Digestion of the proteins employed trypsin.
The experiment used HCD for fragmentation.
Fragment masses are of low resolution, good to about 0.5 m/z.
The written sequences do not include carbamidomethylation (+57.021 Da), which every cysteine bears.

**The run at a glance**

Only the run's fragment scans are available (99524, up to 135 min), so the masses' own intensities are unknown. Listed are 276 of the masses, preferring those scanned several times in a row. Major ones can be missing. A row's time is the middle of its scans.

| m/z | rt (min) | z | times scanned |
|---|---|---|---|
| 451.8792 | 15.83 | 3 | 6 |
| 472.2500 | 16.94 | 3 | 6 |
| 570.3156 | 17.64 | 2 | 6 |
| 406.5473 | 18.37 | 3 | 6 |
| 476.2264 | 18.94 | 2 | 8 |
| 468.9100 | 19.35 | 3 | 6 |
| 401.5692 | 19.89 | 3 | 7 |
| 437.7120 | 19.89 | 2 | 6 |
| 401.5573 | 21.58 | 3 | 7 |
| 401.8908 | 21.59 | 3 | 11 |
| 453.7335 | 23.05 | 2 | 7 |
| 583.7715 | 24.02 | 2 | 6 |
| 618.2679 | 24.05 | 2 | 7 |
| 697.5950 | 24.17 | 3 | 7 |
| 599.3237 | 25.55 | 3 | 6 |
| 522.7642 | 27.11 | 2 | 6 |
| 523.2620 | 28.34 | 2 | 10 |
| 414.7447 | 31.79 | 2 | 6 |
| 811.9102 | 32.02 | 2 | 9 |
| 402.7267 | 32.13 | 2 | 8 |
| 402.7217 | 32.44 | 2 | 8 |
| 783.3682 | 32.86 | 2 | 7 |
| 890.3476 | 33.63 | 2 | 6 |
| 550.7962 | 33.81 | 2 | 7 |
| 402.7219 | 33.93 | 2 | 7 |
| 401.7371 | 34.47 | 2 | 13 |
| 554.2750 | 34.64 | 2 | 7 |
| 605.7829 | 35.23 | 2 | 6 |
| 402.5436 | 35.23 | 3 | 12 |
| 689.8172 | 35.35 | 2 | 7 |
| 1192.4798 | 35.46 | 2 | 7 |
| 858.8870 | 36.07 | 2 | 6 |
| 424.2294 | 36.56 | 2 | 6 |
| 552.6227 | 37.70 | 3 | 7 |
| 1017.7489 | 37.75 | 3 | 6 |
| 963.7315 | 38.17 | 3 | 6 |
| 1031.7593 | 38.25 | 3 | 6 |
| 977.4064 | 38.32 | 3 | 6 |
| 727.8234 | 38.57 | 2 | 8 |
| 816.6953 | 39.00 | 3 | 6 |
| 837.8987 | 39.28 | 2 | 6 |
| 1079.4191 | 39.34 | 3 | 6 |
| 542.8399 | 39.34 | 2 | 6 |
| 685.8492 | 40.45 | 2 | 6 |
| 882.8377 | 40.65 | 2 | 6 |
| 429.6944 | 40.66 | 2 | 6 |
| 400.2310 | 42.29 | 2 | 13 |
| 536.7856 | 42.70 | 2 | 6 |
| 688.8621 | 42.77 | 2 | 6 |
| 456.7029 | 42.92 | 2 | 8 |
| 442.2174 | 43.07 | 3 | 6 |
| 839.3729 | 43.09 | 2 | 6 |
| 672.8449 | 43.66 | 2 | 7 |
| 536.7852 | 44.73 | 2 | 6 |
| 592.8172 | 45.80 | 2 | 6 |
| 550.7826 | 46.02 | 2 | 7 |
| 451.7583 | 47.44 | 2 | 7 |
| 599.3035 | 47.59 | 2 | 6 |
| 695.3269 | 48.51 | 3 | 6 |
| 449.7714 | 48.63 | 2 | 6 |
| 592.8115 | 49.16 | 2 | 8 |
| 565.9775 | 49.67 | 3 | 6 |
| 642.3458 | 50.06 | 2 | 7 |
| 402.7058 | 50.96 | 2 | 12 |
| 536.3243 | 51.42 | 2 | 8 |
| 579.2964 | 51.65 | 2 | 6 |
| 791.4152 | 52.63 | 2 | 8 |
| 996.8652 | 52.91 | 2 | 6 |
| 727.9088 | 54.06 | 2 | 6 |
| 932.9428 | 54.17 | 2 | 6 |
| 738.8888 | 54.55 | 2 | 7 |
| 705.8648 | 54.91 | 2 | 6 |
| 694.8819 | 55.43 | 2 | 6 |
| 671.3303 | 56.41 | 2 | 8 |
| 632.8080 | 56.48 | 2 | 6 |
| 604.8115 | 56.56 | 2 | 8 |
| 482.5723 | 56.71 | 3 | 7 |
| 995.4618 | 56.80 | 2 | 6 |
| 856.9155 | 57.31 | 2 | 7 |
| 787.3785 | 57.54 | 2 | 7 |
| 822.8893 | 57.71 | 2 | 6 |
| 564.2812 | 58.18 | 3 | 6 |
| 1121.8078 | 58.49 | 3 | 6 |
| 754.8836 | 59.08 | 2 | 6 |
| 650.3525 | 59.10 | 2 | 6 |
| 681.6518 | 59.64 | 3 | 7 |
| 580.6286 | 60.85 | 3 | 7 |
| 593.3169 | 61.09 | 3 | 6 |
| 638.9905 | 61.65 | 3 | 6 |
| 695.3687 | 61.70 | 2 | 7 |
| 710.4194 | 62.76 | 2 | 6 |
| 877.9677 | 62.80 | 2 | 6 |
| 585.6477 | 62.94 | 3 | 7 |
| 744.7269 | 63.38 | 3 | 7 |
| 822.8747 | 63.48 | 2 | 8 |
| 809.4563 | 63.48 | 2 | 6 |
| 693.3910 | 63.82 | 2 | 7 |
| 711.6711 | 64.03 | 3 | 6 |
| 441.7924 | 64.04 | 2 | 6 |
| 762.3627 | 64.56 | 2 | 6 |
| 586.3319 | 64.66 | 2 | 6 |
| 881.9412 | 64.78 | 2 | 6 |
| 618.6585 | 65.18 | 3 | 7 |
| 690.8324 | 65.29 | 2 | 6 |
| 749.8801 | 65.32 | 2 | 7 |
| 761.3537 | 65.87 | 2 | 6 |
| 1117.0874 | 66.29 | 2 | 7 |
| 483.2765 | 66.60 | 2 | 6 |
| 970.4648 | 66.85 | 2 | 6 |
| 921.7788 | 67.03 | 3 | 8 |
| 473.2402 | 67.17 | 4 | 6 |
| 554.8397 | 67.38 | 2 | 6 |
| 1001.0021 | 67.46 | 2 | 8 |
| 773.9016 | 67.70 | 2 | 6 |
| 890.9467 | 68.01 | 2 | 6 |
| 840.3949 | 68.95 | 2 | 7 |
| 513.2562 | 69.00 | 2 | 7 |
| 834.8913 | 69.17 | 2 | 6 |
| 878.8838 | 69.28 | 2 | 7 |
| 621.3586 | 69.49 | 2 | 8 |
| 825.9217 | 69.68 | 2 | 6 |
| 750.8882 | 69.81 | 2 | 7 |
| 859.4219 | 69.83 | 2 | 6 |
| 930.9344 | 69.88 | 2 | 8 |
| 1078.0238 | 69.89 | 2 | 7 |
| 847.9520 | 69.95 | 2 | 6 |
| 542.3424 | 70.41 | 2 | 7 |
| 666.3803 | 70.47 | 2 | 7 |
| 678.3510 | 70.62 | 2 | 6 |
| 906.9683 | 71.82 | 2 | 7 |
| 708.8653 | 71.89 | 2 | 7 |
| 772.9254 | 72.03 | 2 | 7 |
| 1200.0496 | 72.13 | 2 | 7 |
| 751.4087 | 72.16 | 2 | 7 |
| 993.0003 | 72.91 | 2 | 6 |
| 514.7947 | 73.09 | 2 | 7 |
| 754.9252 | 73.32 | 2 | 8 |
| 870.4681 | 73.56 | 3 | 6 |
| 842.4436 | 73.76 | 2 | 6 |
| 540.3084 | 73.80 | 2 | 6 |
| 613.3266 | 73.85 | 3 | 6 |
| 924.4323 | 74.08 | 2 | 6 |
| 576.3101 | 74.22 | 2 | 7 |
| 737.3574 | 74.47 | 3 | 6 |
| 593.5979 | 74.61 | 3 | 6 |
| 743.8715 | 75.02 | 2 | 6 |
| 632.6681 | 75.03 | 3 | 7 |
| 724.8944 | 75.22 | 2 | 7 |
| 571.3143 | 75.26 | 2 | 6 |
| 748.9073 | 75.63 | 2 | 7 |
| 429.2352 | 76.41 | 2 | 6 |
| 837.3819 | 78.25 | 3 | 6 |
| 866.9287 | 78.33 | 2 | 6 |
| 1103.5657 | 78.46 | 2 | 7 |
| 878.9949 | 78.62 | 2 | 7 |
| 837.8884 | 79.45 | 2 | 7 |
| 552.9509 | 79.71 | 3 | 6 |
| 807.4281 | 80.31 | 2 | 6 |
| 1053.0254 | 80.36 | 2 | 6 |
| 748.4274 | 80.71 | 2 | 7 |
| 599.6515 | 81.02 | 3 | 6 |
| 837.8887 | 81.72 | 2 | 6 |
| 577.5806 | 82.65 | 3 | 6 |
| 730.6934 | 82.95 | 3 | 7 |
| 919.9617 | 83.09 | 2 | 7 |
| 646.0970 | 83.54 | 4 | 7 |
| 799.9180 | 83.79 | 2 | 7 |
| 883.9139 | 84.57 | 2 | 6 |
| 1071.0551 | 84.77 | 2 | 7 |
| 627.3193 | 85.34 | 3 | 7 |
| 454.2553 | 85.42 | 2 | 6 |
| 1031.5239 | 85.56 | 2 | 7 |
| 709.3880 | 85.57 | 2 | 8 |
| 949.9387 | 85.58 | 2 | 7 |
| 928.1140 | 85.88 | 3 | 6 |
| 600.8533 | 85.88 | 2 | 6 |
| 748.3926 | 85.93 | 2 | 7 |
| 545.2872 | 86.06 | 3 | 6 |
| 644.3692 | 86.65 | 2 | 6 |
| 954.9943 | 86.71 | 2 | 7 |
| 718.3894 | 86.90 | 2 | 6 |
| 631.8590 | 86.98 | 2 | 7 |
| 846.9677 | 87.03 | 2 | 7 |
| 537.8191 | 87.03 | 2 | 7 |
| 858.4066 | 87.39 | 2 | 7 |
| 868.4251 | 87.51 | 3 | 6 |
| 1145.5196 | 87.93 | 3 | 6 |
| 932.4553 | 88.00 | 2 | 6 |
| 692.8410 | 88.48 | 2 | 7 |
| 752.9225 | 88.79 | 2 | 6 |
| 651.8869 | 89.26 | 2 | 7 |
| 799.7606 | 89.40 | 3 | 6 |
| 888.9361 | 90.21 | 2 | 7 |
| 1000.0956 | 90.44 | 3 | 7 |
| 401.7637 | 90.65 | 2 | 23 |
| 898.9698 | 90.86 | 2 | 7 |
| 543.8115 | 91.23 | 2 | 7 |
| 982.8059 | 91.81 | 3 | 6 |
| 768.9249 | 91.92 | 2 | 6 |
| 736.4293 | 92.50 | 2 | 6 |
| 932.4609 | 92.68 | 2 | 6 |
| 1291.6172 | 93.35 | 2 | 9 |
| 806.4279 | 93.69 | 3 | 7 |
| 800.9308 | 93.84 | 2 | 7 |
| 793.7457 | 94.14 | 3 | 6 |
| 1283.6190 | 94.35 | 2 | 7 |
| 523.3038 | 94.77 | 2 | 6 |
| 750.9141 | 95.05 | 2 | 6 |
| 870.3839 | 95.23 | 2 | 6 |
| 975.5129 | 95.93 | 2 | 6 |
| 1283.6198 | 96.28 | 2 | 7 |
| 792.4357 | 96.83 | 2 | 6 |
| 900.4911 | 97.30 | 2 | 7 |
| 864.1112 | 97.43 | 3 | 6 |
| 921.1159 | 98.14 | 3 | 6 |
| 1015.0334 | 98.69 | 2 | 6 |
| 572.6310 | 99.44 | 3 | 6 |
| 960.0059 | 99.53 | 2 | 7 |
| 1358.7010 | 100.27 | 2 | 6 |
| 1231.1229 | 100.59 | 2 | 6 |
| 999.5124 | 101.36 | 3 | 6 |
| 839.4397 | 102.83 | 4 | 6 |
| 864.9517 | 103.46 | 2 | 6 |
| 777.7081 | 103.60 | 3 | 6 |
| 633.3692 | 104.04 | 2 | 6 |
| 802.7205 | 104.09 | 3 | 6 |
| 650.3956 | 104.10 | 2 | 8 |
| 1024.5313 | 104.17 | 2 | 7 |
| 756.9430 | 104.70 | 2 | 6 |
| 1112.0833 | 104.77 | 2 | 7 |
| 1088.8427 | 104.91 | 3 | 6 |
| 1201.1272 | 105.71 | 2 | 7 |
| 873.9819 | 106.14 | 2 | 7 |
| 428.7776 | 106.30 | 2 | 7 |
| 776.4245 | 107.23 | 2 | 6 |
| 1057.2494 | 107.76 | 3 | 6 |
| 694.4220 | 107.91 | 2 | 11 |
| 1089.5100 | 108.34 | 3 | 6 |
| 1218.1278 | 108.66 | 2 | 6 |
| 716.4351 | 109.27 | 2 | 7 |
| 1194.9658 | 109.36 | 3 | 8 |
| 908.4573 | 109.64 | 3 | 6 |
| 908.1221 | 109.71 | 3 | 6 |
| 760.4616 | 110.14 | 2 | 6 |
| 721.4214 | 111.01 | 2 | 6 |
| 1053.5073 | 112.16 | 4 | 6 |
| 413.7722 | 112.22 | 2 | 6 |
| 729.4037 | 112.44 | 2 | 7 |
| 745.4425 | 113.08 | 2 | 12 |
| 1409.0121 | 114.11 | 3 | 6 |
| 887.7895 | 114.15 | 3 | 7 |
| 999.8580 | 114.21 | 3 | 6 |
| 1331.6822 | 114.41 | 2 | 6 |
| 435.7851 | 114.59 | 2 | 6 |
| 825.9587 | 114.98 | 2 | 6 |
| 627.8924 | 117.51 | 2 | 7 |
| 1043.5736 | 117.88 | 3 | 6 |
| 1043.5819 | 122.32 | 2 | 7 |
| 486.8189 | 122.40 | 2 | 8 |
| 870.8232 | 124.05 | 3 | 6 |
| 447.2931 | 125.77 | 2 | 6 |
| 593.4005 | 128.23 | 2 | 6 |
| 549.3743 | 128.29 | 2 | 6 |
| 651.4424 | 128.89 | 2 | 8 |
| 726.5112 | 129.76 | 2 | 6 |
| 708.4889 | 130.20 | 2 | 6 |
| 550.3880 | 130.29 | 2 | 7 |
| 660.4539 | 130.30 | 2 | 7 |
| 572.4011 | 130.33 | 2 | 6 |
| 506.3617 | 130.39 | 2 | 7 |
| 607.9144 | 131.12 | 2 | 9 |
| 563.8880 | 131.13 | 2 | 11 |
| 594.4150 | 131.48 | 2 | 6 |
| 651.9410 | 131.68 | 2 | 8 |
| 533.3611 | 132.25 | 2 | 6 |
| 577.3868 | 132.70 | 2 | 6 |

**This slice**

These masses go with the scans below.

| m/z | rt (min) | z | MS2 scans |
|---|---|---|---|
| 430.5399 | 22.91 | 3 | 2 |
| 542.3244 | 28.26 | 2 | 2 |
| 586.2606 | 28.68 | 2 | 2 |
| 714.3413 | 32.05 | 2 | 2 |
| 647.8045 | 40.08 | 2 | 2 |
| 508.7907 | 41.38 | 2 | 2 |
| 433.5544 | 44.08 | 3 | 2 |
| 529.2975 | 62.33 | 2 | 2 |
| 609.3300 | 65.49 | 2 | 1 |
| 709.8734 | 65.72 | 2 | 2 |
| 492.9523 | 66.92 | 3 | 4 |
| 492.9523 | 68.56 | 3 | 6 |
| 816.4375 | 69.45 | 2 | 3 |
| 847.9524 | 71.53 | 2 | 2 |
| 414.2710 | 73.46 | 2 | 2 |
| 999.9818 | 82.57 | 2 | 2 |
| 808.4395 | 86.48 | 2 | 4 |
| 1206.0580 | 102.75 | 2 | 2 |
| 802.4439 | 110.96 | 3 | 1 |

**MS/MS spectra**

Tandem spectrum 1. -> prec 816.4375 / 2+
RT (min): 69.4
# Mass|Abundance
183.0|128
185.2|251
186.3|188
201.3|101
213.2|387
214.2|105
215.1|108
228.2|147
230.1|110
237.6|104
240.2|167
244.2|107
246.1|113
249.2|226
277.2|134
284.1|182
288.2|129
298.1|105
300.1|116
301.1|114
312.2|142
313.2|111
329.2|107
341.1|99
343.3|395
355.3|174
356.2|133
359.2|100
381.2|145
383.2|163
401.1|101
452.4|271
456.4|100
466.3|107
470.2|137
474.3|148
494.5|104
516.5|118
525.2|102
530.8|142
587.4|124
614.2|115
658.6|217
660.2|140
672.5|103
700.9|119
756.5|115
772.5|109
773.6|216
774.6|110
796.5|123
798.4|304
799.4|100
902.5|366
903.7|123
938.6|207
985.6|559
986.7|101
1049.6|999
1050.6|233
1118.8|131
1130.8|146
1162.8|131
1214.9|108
Putative peptide: VIVASIPEM[Oxidation]TSAELR
ID confidence: 90%
Alternative assignments: nothing close
Assignments: 185.2 -> a2; 213.2 -> b2; 288.2 -> y2; 312.2 -> b3; 355.3 -> a4; 383.2 -> b4; 452.4 -> b5-H2O; 470.2 -> b5 or y4-H2O; 938.6 -> b9-H2O; 1049.6 -> y9; 1050.6 -> y9 isotope; 1162.8 -> y10

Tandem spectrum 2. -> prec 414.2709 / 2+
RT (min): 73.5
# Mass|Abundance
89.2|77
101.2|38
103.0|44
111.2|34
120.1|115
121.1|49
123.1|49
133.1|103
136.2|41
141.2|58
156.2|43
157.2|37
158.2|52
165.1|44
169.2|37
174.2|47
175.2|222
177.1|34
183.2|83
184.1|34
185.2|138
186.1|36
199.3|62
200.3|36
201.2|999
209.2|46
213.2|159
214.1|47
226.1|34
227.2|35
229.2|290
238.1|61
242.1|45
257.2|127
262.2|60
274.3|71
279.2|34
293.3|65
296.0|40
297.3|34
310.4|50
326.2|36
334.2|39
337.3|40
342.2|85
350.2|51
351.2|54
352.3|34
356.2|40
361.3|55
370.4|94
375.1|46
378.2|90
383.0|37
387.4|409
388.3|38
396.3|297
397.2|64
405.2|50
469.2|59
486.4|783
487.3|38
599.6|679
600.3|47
Putative peptide: DLIVLVR
ID confidence: 99%
Alternative assignments: nothing close
Assignments: 175.2 -> y1; 201.2 -> a2; 229.2 -> b2; 257.2 -> y2-NH3; 274.3 -> y2; 342.2 -> b3; 387.4 -> y3; 388.3 -> y3 isotope; 486.4 -> y4; 487.3 -> y4 isotope; 599.6 -> y5

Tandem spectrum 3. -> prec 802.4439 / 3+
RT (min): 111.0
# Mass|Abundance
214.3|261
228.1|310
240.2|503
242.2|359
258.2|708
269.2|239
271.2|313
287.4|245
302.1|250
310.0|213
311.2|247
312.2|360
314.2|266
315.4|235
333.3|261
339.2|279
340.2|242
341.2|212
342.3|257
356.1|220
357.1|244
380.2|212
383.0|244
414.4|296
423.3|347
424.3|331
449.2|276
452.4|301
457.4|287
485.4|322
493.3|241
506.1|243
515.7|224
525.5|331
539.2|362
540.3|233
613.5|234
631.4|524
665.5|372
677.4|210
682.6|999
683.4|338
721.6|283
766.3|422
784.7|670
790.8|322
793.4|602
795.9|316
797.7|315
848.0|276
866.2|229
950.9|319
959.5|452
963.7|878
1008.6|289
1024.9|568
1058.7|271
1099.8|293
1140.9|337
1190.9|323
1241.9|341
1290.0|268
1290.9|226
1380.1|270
Putative peptide: EQVIQLLSDHTTLEDPALLLR via the M+1 peak
ID confidence: 99%
Alternative assignments: nothing close
Assignments: 240.2 -> b2-H2O; 258.2 -> b2; 339.2 -> b3-H2O; 357.1 -> b3; 452.4 -> b4-H2O; 682.6 -> y6; 790.8 -> y14^2+; 797.7 -> y7; 848.0 -> y15^2+; 1008.6 -> b9-H2O; 1024.9 -> y18^2+; 1140.9 -> y10; 1241.9 -> y11

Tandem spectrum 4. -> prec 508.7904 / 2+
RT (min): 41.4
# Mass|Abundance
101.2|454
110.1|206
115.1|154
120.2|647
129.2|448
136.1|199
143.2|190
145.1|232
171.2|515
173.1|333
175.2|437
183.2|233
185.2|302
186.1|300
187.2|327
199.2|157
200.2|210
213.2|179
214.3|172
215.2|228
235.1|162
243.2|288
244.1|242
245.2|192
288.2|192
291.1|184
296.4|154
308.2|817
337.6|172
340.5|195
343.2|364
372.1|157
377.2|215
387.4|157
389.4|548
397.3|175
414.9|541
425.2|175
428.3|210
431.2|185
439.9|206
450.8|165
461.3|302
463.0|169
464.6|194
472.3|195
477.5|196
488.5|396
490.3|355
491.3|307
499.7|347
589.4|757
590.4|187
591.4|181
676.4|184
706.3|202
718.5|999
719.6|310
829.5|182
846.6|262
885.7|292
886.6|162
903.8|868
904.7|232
Putative peptide: LGQETVTLR
ID confidence: 99%
Alternative assignments: nothing close
Assignments: 143.2 -> a2; 171.2 -> b2; 175.2 -> y1; 288.2 -> y2; 389.4 -> y3; 428.3 -> b4; 488.5 -> y4; 499.7 -> prec-H2O^2+; 589.4 -> y5; 590.4 -> y5 isotope; 718.5 -> y6; 719.6 -> y6 isotope; 846.6 -> y7; 903.8 -> y8; 904.7 -> y8 isotope

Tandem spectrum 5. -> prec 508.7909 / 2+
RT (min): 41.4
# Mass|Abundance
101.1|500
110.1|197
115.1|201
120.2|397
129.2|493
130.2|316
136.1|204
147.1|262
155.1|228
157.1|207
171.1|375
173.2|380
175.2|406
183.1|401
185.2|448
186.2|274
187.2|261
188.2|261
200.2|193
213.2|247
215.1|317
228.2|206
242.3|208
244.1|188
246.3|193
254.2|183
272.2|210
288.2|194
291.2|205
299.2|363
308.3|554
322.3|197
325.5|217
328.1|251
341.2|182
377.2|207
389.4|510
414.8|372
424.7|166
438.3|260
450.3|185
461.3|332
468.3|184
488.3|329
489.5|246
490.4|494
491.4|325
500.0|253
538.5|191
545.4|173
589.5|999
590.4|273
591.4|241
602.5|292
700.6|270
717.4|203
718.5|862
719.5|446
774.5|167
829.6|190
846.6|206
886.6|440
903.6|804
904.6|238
Same precursor as scan 4 and at about the same time. Shared peaks include scan 4's y1, y2, y3, y4, y5, y6, y7 and y8.
Putative peptide: LGQETVTLR
ID confidence: 99%
Alternative assignments: nothing close
Assignments: 157.1 -> y1-H2O; 171.1 -> b2; 175.2 -> y1; 288.2 -> y2; 299.2 -> b3; 389.4 -> y3; 488.3 -> y4; 500.0 -> prec-H2O^2+; 589.5 -> y5; 590.4 -> y5 isotope; 718.5 -> y6; 719.5 -> y6 isotope; 846.6 -> y7; 903.6 -> y8; 904.6 -> y8 isotope

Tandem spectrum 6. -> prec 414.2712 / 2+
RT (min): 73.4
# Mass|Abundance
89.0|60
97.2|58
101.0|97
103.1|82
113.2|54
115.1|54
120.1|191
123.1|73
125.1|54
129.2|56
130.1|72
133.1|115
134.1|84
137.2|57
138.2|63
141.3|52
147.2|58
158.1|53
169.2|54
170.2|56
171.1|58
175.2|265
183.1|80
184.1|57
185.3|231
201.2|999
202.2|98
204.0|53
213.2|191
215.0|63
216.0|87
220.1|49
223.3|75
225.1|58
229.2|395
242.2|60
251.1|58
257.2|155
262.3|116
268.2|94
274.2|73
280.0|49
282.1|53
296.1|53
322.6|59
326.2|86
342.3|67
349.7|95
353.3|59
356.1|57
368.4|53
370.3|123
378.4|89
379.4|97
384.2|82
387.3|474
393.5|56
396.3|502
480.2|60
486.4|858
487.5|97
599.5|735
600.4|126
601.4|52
Same precursor as scan 2 and at about the same time. Recurring here: scan 2's b2, b3, y1, y2, y3, y4 and y5.
Putative peptide: DLIVLVR
ID confidence: 99%
Alternative assignments: nothing close
Assignments: 175.2 -> y1; 201.2 -> a2; 229.2 -> b2; 274.2 -> y2; 342.3 -> b3; 387.3 -> y3; 486.4 -> y4; 487.5 -> y4 isotope; 599.5 -> y5; 600.4 -> y5 isotope

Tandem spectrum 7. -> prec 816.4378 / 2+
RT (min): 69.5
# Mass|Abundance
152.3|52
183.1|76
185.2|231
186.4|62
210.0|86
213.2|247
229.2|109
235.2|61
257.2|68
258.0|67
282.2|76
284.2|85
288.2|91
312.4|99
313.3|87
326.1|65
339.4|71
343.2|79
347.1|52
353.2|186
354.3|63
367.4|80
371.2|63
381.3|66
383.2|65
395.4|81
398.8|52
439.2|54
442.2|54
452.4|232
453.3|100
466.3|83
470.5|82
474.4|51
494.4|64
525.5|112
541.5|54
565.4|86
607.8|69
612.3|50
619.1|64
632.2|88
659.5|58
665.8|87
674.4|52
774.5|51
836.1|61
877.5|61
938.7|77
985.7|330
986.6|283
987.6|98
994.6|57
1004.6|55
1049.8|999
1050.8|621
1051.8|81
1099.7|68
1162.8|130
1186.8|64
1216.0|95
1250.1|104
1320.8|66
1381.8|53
The same precursor as scan 1 and at about the same time. Shared peaks include scan 1's b2, b3, y2, y9 and y10.
Putative peptide: VIVASIPEM[Oxidation]TSAELR
ID confidence: 99%
Alternative assignments: nothing close
Assignments: 185.2 -> a2; 213.2 -> b2; 284.2 -> a3; 288.2 -> y2; 312.4 -> b3; 452.4 -> b5-H2O; 470.5 -> b5; 525.5 -> y9^2+; 565.4 -> b6-H2O; 659.5 -> y6-NH3; 938.7 -> b9-H2O; 1049.8 -> y9; 1050.8 -> y9 isotope; 1162.8 -> y10; 1216.0 -> b12; 1250.1 -> y11; 1320.8 -> y12

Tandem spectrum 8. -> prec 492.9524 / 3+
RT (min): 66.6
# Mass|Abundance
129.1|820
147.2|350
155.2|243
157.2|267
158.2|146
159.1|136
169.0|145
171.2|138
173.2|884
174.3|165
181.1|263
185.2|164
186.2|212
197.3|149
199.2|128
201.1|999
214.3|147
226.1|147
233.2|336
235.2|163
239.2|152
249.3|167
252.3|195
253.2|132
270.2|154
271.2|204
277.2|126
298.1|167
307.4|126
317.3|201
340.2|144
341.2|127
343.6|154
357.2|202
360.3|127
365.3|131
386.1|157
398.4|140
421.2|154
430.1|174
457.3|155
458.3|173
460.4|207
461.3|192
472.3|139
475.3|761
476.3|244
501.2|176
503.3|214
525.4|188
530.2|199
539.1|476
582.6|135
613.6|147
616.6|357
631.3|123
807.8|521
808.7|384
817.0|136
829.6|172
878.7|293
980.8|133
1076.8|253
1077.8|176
Putative peptide: AELSPTAPHILSLK
ID confidence: 99%
Alternative assignments: nothing close
Assignments: 129.1 -> y1-H2O; 147.2 -> y1; 173.2 -> a2; 201.1 -> b2; 460.4 -> y4; 539.1 -> y10^2+; 582.6 -> y11^2+; 878.7 -> y8; 1076.8 -> y10; 1077.8 -> y10 isotope

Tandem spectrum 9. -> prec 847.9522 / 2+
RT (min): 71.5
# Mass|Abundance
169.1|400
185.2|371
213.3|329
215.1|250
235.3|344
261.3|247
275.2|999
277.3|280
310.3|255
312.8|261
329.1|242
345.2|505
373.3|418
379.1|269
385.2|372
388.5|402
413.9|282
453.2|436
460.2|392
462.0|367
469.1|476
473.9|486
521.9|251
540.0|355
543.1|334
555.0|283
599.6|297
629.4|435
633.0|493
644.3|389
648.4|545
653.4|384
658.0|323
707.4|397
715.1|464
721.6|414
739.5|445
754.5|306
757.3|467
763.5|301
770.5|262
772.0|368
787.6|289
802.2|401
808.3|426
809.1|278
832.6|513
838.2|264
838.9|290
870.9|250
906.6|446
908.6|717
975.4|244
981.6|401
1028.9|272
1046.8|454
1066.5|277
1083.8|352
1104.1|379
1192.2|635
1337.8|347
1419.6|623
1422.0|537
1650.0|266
Putative peptide: unknown

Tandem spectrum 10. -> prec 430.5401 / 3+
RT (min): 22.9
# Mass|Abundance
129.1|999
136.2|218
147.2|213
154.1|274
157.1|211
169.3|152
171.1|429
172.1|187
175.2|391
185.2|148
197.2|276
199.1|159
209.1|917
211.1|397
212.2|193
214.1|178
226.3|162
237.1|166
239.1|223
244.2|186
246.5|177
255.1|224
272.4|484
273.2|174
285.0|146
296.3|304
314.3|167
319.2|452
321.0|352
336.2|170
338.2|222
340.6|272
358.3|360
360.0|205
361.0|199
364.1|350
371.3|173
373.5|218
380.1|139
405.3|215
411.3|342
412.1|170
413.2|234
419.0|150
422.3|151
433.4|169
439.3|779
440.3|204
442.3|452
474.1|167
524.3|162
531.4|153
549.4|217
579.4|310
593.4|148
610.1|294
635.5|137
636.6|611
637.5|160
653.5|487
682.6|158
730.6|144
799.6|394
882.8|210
Putative peptide: AGGGTM[Oxidation]YGHAVPR
ID confidence: 99%
Alternative assignments: nothing close
Assignments: 129.1 -> b2; 136.2 -> immonium Y; 175.2 -> y1; 237.1 -> b6-H2O^2+; 272.4 -> y2; 371.3 -> y3; 442.3 -> y4; 474.1 -> y8^2+; 524.3 -> y9^2+; 549.4 -> b12-H2O^2+; 579.4 -> y5; 610.1 -> y12^2+; 636.6 -> y6; 637.5 -> y6 isotope; 799.6 -> y7

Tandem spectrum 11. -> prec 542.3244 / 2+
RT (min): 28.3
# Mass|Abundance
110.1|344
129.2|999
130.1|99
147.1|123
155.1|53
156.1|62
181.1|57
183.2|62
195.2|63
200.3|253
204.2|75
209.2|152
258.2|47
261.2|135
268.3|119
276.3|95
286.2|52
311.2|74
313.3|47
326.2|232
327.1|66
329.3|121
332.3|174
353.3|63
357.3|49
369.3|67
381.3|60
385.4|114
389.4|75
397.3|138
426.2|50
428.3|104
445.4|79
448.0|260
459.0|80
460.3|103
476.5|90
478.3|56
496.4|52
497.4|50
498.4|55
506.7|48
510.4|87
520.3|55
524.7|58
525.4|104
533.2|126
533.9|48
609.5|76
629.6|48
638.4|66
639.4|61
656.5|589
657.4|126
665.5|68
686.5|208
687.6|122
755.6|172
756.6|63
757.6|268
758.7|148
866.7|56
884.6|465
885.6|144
Putative peptide: AKEVPVAIEK
ID confidence: 99%
Alternative assignments: nothing close
Assignments: 129.2 -> y1-H2O; 147.1 -> y1; 183.2 -> b2-NH3; 200.3 -> b2; 258.2 -> y2-H2O; 276.3 -> y2; 311.2 -> b3-H2O; 329.3 -> b3; 389.4 -> y3; 428.3 -> b4; 460.3 -> y4; 525.4 -> b5; 533.2 -> prec-H2O^2+; 638.4 -> y6-H2O; 656.5 -> y6; 657.4 -> y6 isotope; 755.6 -> y7; 756.6 -> y7 isotope; 884.6 -> y8; 885.6 -> y8 isotope

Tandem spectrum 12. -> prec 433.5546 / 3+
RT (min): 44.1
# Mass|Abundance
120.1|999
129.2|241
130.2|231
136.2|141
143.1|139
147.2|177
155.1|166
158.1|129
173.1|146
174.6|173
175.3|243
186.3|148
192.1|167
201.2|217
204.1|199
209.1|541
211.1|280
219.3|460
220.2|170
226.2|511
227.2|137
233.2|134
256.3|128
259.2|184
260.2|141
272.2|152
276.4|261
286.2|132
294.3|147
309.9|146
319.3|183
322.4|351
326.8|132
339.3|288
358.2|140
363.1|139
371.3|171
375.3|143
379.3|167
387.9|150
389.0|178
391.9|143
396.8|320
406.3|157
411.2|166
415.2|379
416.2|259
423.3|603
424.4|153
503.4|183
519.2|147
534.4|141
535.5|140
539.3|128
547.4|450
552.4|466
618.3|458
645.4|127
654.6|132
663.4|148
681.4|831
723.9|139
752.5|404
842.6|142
Putative peptide: AHPQLAEEFTR
ID confidence: 95%
Alternative assignments: nothing close
Assignments: 120.1 -> immonium F; 175.3 -> y1; 209.1 -> b2; 276.4 -> y2; 309.9 -> b6^2+; 406.3 -> y3-NH3 or a4; 423.3 -> y3; 424.4 -> y3 isotope; 547.4 -> b5; 552.4 -> y4; 618.3 -> b6; 681.4 -> y5; 752.5 -> y6

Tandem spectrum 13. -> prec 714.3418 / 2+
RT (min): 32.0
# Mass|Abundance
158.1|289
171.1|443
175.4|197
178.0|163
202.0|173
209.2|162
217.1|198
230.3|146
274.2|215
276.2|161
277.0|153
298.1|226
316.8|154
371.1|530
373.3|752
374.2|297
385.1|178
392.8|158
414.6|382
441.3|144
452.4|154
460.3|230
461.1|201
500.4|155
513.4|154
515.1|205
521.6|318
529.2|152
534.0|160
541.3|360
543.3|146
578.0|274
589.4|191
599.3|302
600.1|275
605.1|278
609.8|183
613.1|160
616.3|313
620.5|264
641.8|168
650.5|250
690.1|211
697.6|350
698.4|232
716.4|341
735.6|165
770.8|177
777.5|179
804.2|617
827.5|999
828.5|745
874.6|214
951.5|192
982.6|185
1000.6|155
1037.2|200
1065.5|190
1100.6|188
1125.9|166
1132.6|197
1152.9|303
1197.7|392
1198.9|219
Putative peptide: ETPTGDPQEVAQR
ID confidence: 99%
Alternative assignments: nothing close
Assignments: 158.1 -> y1-NH3; 175.4 -> y1; 414.6 -> y7^2+; 500.4 -> y9^2+; 599.3 -> y11^2+; 827.5 -> y7; 982.6 -> y9-NH3; 1100.6 -> y10; 1197.7 -> y11; 1198.9 -> y11 isotope

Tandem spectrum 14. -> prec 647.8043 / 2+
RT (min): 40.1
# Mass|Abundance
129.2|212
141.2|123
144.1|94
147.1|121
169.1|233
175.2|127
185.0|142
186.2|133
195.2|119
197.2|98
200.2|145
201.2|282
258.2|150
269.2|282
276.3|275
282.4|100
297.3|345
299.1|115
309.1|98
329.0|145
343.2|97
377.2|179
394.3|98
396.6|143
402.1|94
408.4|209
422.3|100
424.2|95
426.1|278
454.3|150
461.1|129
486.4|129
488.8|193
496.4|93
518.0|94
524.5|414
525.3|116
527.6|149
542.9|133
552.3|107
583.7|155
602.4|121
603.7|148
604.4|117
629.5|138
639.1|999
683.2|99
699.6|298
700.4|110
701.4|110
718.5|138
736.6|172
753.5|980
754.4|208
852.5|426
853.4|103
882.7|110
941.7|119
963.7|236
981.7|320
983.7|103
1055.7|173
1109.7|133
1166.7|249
Putative peptide: QGGAEVNDFTTR
ID confidence: 99%
Alternative assignments: nothing close
Assignments: 169.1 -> b2-NH3; 175.2 -> y1; 258.2 -> y2-H2O; 276.3 -> y2; 297.3 -> b4-NH3; 377.2 -> y3; 426.1 -> b5-NH3; 524.5 -> y4; 639.1 -> prec-H2O^2+; 753.5 -> y6; 852.5 -> y7; 853.4 -> y7 isotope; 981.7 -> y8; 1109.7 -> y10; 1166.7 -> y11

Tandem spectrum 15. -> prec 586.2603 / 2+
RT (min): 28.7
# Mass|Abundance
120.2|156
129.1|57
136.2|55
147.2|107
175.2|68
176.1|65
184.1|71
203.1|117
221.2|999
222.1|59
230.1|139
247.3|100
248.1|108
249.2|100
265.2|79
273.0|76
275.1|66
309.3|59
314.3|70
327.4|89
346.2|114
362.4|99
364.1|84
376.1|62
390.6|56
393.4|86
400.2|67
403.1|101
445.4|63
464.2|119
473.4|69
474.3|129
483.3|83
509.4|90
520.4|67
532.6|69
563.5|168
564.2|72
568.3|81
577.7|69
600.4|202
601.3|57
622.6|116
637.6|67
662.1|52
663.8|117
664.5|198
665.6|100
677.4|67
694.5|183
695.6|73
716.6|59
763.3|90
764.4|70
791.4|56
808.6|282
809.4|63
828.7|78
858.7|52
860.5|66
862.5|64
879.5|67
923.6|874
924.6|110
Putative peptide: TFDNGYQGNR
ID confidence: 99%
Alternative assignments: nothing close
Assignments: 120.2 -> immonium F; 136.2 -> immonium Y; 175.2 -> y1; 221.2 -> a2; 346.2 -> y3 or b3-H2O; 364.1 -> b3; 474.3 -> y4; 637.6 -> y5; 677.4 -> y6-NH3; 694.5 -> y6; 695.6 -> y6 isotope; 791.4 -> y7-NH3; 808.6 -> y7; 923.6 -> y8; 924.6 -> y8 isotope

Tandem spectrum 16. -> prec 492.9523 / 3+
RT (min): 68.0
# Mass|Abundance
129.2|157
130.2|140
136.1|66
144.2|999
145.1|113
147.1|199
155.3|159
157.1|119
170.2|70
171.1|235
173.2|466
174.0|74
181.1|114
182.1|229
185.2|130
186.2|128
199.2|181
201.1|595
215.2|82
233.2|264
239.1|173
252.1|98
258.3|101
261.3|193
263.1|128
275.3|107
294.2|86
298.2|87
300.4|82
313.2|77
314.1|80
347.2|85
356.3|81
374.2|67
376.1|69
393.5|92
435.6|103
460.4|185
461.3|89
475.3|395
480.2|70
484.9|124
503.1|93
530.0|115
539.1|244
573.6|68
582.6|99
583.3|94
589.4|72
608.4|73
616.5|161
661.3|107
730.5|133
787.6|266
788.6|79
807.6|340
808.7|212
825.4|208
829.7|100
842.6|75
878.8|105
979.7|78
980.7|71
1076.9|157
The same precursor as scan 8. The peaks in common include scan 8's b2, y1, y4, y8, y10, y10^2+ and y11^2+.
Putative peptide: AELSPTAPHILSLK
ID confidence: 99%
Alternative assignments: nothing close
Assignments: 129.2 -> y1-H2O; 147.1 -> y1; 173.2 -> a2; 201.1 -> b2; 314.1 -> b3; 347.2 -> y3; 460.4 -> y4; 480.2 -> b5-H2O; 539.1 -> y10^2+; 573.6 -> y5; 582.6 -> y11^2+; 807.6 -> y7; 808.7 -> y7 isotope; 878.8 -> y8; 979.7 -> y9; 1076.9 -> y10

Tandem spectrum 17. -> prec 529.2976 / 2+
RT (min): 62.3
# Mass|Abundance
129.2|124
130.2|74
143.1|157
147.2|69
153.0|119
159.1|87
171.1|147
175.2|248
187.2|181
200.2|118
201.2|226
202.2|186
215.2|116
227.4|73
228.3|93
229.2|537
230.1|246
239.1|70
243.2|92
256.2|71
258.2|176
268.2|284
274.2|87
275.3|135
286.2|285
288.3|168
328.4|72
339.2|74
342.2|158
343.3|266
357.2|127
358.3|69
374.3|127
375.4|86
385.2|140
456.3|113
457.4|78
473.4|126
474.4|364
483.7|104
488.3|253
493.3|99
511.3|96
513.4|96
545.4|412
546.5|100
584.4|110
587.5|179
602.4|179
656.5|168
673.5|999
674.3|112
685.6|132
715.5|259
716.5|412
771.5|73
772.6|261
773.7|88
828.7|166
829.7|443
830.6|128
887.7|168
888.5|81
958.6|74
Putative peptide: NDLLEVVQK
ID confidence: 98%
Alternative assignments: nothing close
Assignments: 129.2 -> y1-H2O; 147.2 -> y1; 230.1 -> b2; 258.2 -> y2-NH3; 275.3 -> y2; 343.3 -> b3; 357.2 -> y3-NH3; 374.3 -> y3; 456.3 -> b4; 473.4 -> y4; 602.4 -> y5; 656.5 -> a6; 715.5 -> y6; 828.7 -> y7

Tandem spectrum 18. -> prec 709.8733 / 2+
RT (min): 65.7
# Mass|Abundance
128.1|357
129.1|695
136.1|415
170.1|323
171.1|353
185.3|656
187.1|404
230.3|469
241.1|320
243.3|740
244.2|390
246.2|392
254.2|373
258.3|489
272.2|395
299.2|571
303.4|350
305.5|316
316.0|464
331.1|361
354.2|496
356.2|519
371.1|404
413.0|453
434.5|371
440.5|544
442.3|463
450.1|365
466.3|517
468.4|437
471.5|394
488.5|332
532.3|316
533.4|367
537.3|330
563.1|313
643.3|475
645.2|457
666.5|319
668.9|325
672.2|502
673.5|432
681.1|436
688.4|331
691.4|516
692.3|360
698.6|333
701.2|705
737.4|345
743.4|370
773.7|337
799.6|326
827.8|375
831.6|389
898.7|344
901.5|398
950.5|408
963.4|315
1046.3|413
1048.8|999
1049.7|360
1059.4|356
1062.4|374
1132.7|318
Putative peptide: QEIAQQLAAYGAR
ID confidence: 99%
Alternative assignments: nothing close
Assignments: 136.1 -> immonium Y; 230.3 -> a2; 246.2 -> y2; 258.3 -> b2; 303.4 -> y3; 371.1 -> b3; 442.3 -> b4; 466.3 -> y4; 537.3 -> y5; 698.6 -> b6; 701.2 -> prec-H2O^2+; 1048.8 -> y10; 1049.7 -> y10 isotope

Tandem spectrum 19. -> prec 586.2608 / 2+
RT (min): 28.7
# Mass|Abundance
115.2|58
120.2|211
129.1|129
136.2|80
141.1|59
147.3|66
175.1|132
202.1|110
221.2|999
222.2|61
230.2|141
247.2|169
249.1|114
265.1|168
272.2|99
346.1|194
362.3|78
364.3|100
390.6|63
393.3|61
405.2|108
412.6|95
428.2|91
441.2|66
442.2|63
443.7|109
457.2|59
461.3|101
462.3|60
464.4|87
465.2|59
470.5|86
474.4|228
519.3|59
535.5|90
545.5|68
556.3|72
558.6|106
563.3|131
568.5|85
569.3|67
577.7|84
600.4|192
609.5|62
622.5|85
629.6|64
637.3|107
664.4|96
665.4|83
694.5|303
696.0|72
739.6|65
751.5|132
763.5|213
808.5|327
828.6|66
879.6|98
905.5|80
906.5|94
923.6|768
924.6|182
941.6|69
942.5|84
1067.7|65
The same precursor as scan 15 and at about the same time. Recurring here: scan 15's b3, y1, y4, y5, y6, y7 and y8.
Putative peptide: TFDNGYQGNR
ID confidence: 99%
Alternative assignments: nothing close
Assignments: 120.2 -> immonium F; 136.2 -> immonium Y; 175.1 -> y1; 221.2 -> a2; 249.1 -> b2; 272.2 -> y2-NH3; 346.1 -> y3 or b3-H2O; 364.3 -> b3; 457.2 -> y4-NH3; 461.3 -> b4-NH3; 474.4 -> y4; 577.7 -> prec-H2O^2+; 637.3 -> y5; 694.5 -> y6; 808.5 -> y7; 905.5 -> y8-H2O; 906.5 -> y8-NH3; 923.6 -> y8; 924.6 -> y8 isotope

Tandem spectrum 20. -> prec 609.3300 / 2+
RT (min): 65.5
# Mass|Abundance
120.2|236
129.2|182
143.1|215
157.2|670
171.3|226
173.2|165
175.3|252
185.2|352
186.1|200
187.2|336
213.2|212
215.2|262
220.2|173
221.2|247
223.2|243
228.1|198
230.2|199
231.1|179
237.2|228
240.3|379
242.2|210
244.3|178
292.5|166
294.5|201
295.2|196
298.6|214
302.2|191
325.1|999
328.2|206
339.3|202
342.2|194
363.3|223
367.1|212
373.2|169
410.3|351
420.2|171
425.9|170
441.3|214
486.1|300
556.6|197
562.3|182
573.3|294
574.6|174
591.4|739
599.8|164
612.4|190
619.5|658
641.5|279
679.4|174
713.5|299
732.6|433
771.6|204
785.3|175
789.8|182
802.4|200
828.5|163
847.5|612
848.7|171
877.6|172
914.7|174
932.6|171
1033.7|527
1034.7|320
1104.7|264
Putative peptide: LAGEDIPLYAR
ID confidence: 99%
Alternative assignments: nothing close
Assignments: 157.2 -> a2 or y1-H2O; 175.3 -> y1; 185.2 -> b2; 242.2 -> b3; 619.5 -> y5; 732.6 -> y6; 847.5 -> y7; 848.7 -> y7 isotope; 1033.7 -> y9; 1034.7 -> y9 isotope; 1104.7 -> y10

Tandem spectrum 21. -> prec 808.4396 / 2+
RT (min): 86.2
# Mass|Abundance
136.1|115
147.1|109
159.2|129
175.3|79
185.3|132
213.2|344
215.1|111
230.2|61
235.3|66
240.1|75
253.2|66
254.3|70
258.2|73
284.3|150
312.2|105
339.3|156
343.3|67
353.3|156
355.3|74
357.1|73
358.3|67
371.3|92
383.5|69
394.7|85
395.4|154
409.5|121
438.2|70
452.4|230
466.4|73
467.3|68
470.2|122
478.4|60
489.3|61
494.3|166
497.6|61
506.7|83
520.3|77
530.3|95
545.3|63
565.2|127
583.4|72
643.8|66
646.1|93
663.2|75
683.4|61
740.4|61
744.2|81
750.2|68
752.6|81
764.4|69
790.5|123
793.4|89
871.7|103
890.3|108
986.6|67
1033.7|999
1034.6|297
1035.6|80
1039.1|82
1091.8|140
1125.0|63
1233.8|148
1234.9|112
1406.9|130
Relative to scan 1, this peptide measures about 16.00 Da lighter. The peaks in common include that scan's b2, b3 and b4. Moved by the same mass: scan 1's y9 to 1033.7.
Putative peptide: VIVASIPEMTSAELR
ID confidence: 90%
Alternative assignments: nothing close
Assignments: 175.3 -> y1; 185.3 -> a2; 213.2 -> b2; 284.3 -> a3; 312.2 -> b3; 355.3 -> a4; 383.5 -> b4; 395.4 -> y7-H2O^2+; 452.4 -> b5-H2O; 470.2 -> b5 or y4-H2O; 583.4 -> b6; 790.5 -> y7-NH3; 1033.7 -> y9; 1034.6 -> y9 isotope; 1233.8 -> y11; 1234.9 -> y11 isotope

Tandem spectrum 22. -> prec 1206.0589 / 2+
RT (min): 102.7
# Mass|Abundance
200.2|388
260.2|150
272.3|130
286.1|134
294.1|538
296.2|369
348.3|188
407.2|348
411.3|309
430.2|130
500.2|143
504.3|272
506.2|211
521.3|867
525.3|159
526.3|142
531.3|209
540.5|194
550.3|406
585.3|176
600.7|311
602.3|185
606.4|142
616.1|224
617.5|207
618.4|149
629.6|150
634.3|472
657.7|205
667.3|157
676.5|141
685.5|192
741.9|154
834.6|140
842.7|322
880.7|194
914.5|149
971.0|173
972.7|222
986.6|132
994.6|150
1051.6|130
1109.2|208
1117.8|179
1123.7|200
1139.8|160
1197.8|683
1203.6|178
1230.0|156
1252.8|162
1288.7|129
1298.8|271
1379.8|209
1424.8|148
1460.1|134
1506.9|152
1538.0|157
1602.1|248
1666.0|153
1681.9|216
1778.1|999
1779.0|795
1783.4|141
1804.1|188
Putative peptide: no confident match

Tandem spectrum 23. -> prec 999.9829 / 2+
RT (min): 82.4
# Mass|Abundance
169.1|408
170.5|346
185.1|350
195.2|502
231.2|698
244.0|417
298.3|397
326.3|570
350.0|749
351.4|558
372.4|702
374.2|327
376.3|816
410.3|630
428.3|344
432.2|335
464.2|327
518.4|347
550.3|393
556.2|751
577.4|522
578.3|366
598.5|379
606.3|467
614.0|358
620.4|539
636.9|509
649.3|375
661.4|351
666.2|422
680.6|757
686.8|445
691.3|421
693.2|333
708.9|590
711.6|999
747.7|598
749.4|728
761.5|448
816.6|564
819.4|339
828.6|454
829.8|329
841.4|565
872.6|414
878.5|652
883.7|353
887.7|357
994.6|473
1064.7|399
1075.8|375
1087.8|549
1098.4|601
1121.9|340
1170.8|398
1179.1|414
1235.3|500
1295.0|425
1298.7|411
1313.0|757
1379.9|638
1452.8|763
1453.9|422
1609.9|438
Putative peptide: unidentified

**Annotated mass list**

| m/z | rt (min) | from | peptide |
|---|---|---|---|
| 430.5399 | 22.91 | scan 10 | AGGGTM[Oxidation]YGHAVPR |
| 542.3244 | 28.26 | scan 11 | AKEVPVAIEK |
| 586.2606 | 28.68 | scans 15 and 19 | TFDNGYQGNR |
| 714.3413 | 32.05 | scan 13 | ETPTGDPQEVAQR |
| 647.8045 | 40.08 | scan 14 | QGGAEVNDFTTR |
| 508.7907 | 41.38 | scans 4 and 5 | LGQETVTLR |
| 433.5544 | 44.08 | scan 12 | AHPQLAEEFTR |
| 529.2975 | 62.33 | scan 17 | NDLLEVVQK |
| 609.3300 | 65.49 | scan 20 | LAGEDIPLYAR |
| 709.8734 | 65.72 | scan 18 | QEIAQQLAAYGAR |
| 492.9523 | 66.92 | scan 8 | AELSPTAPHILSLK |
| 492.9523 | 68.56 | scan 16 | AELSPTAPHILSLK |
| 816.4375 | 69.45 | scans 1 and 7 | VIVASIPEM[Oxidation]TSAELR |
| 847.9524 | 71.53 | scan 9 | unknown |
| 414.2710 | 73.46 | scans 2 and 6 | DLIVLVR |
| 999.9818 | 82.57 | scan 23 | unknown |
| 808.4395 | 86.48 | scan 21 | VIVASIPEMTSAELR |
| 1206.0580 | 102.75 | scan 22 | unknown |
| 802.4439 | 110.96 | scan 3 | EQVIQLLSDHTTLEDPALLLR via the M+1 peak |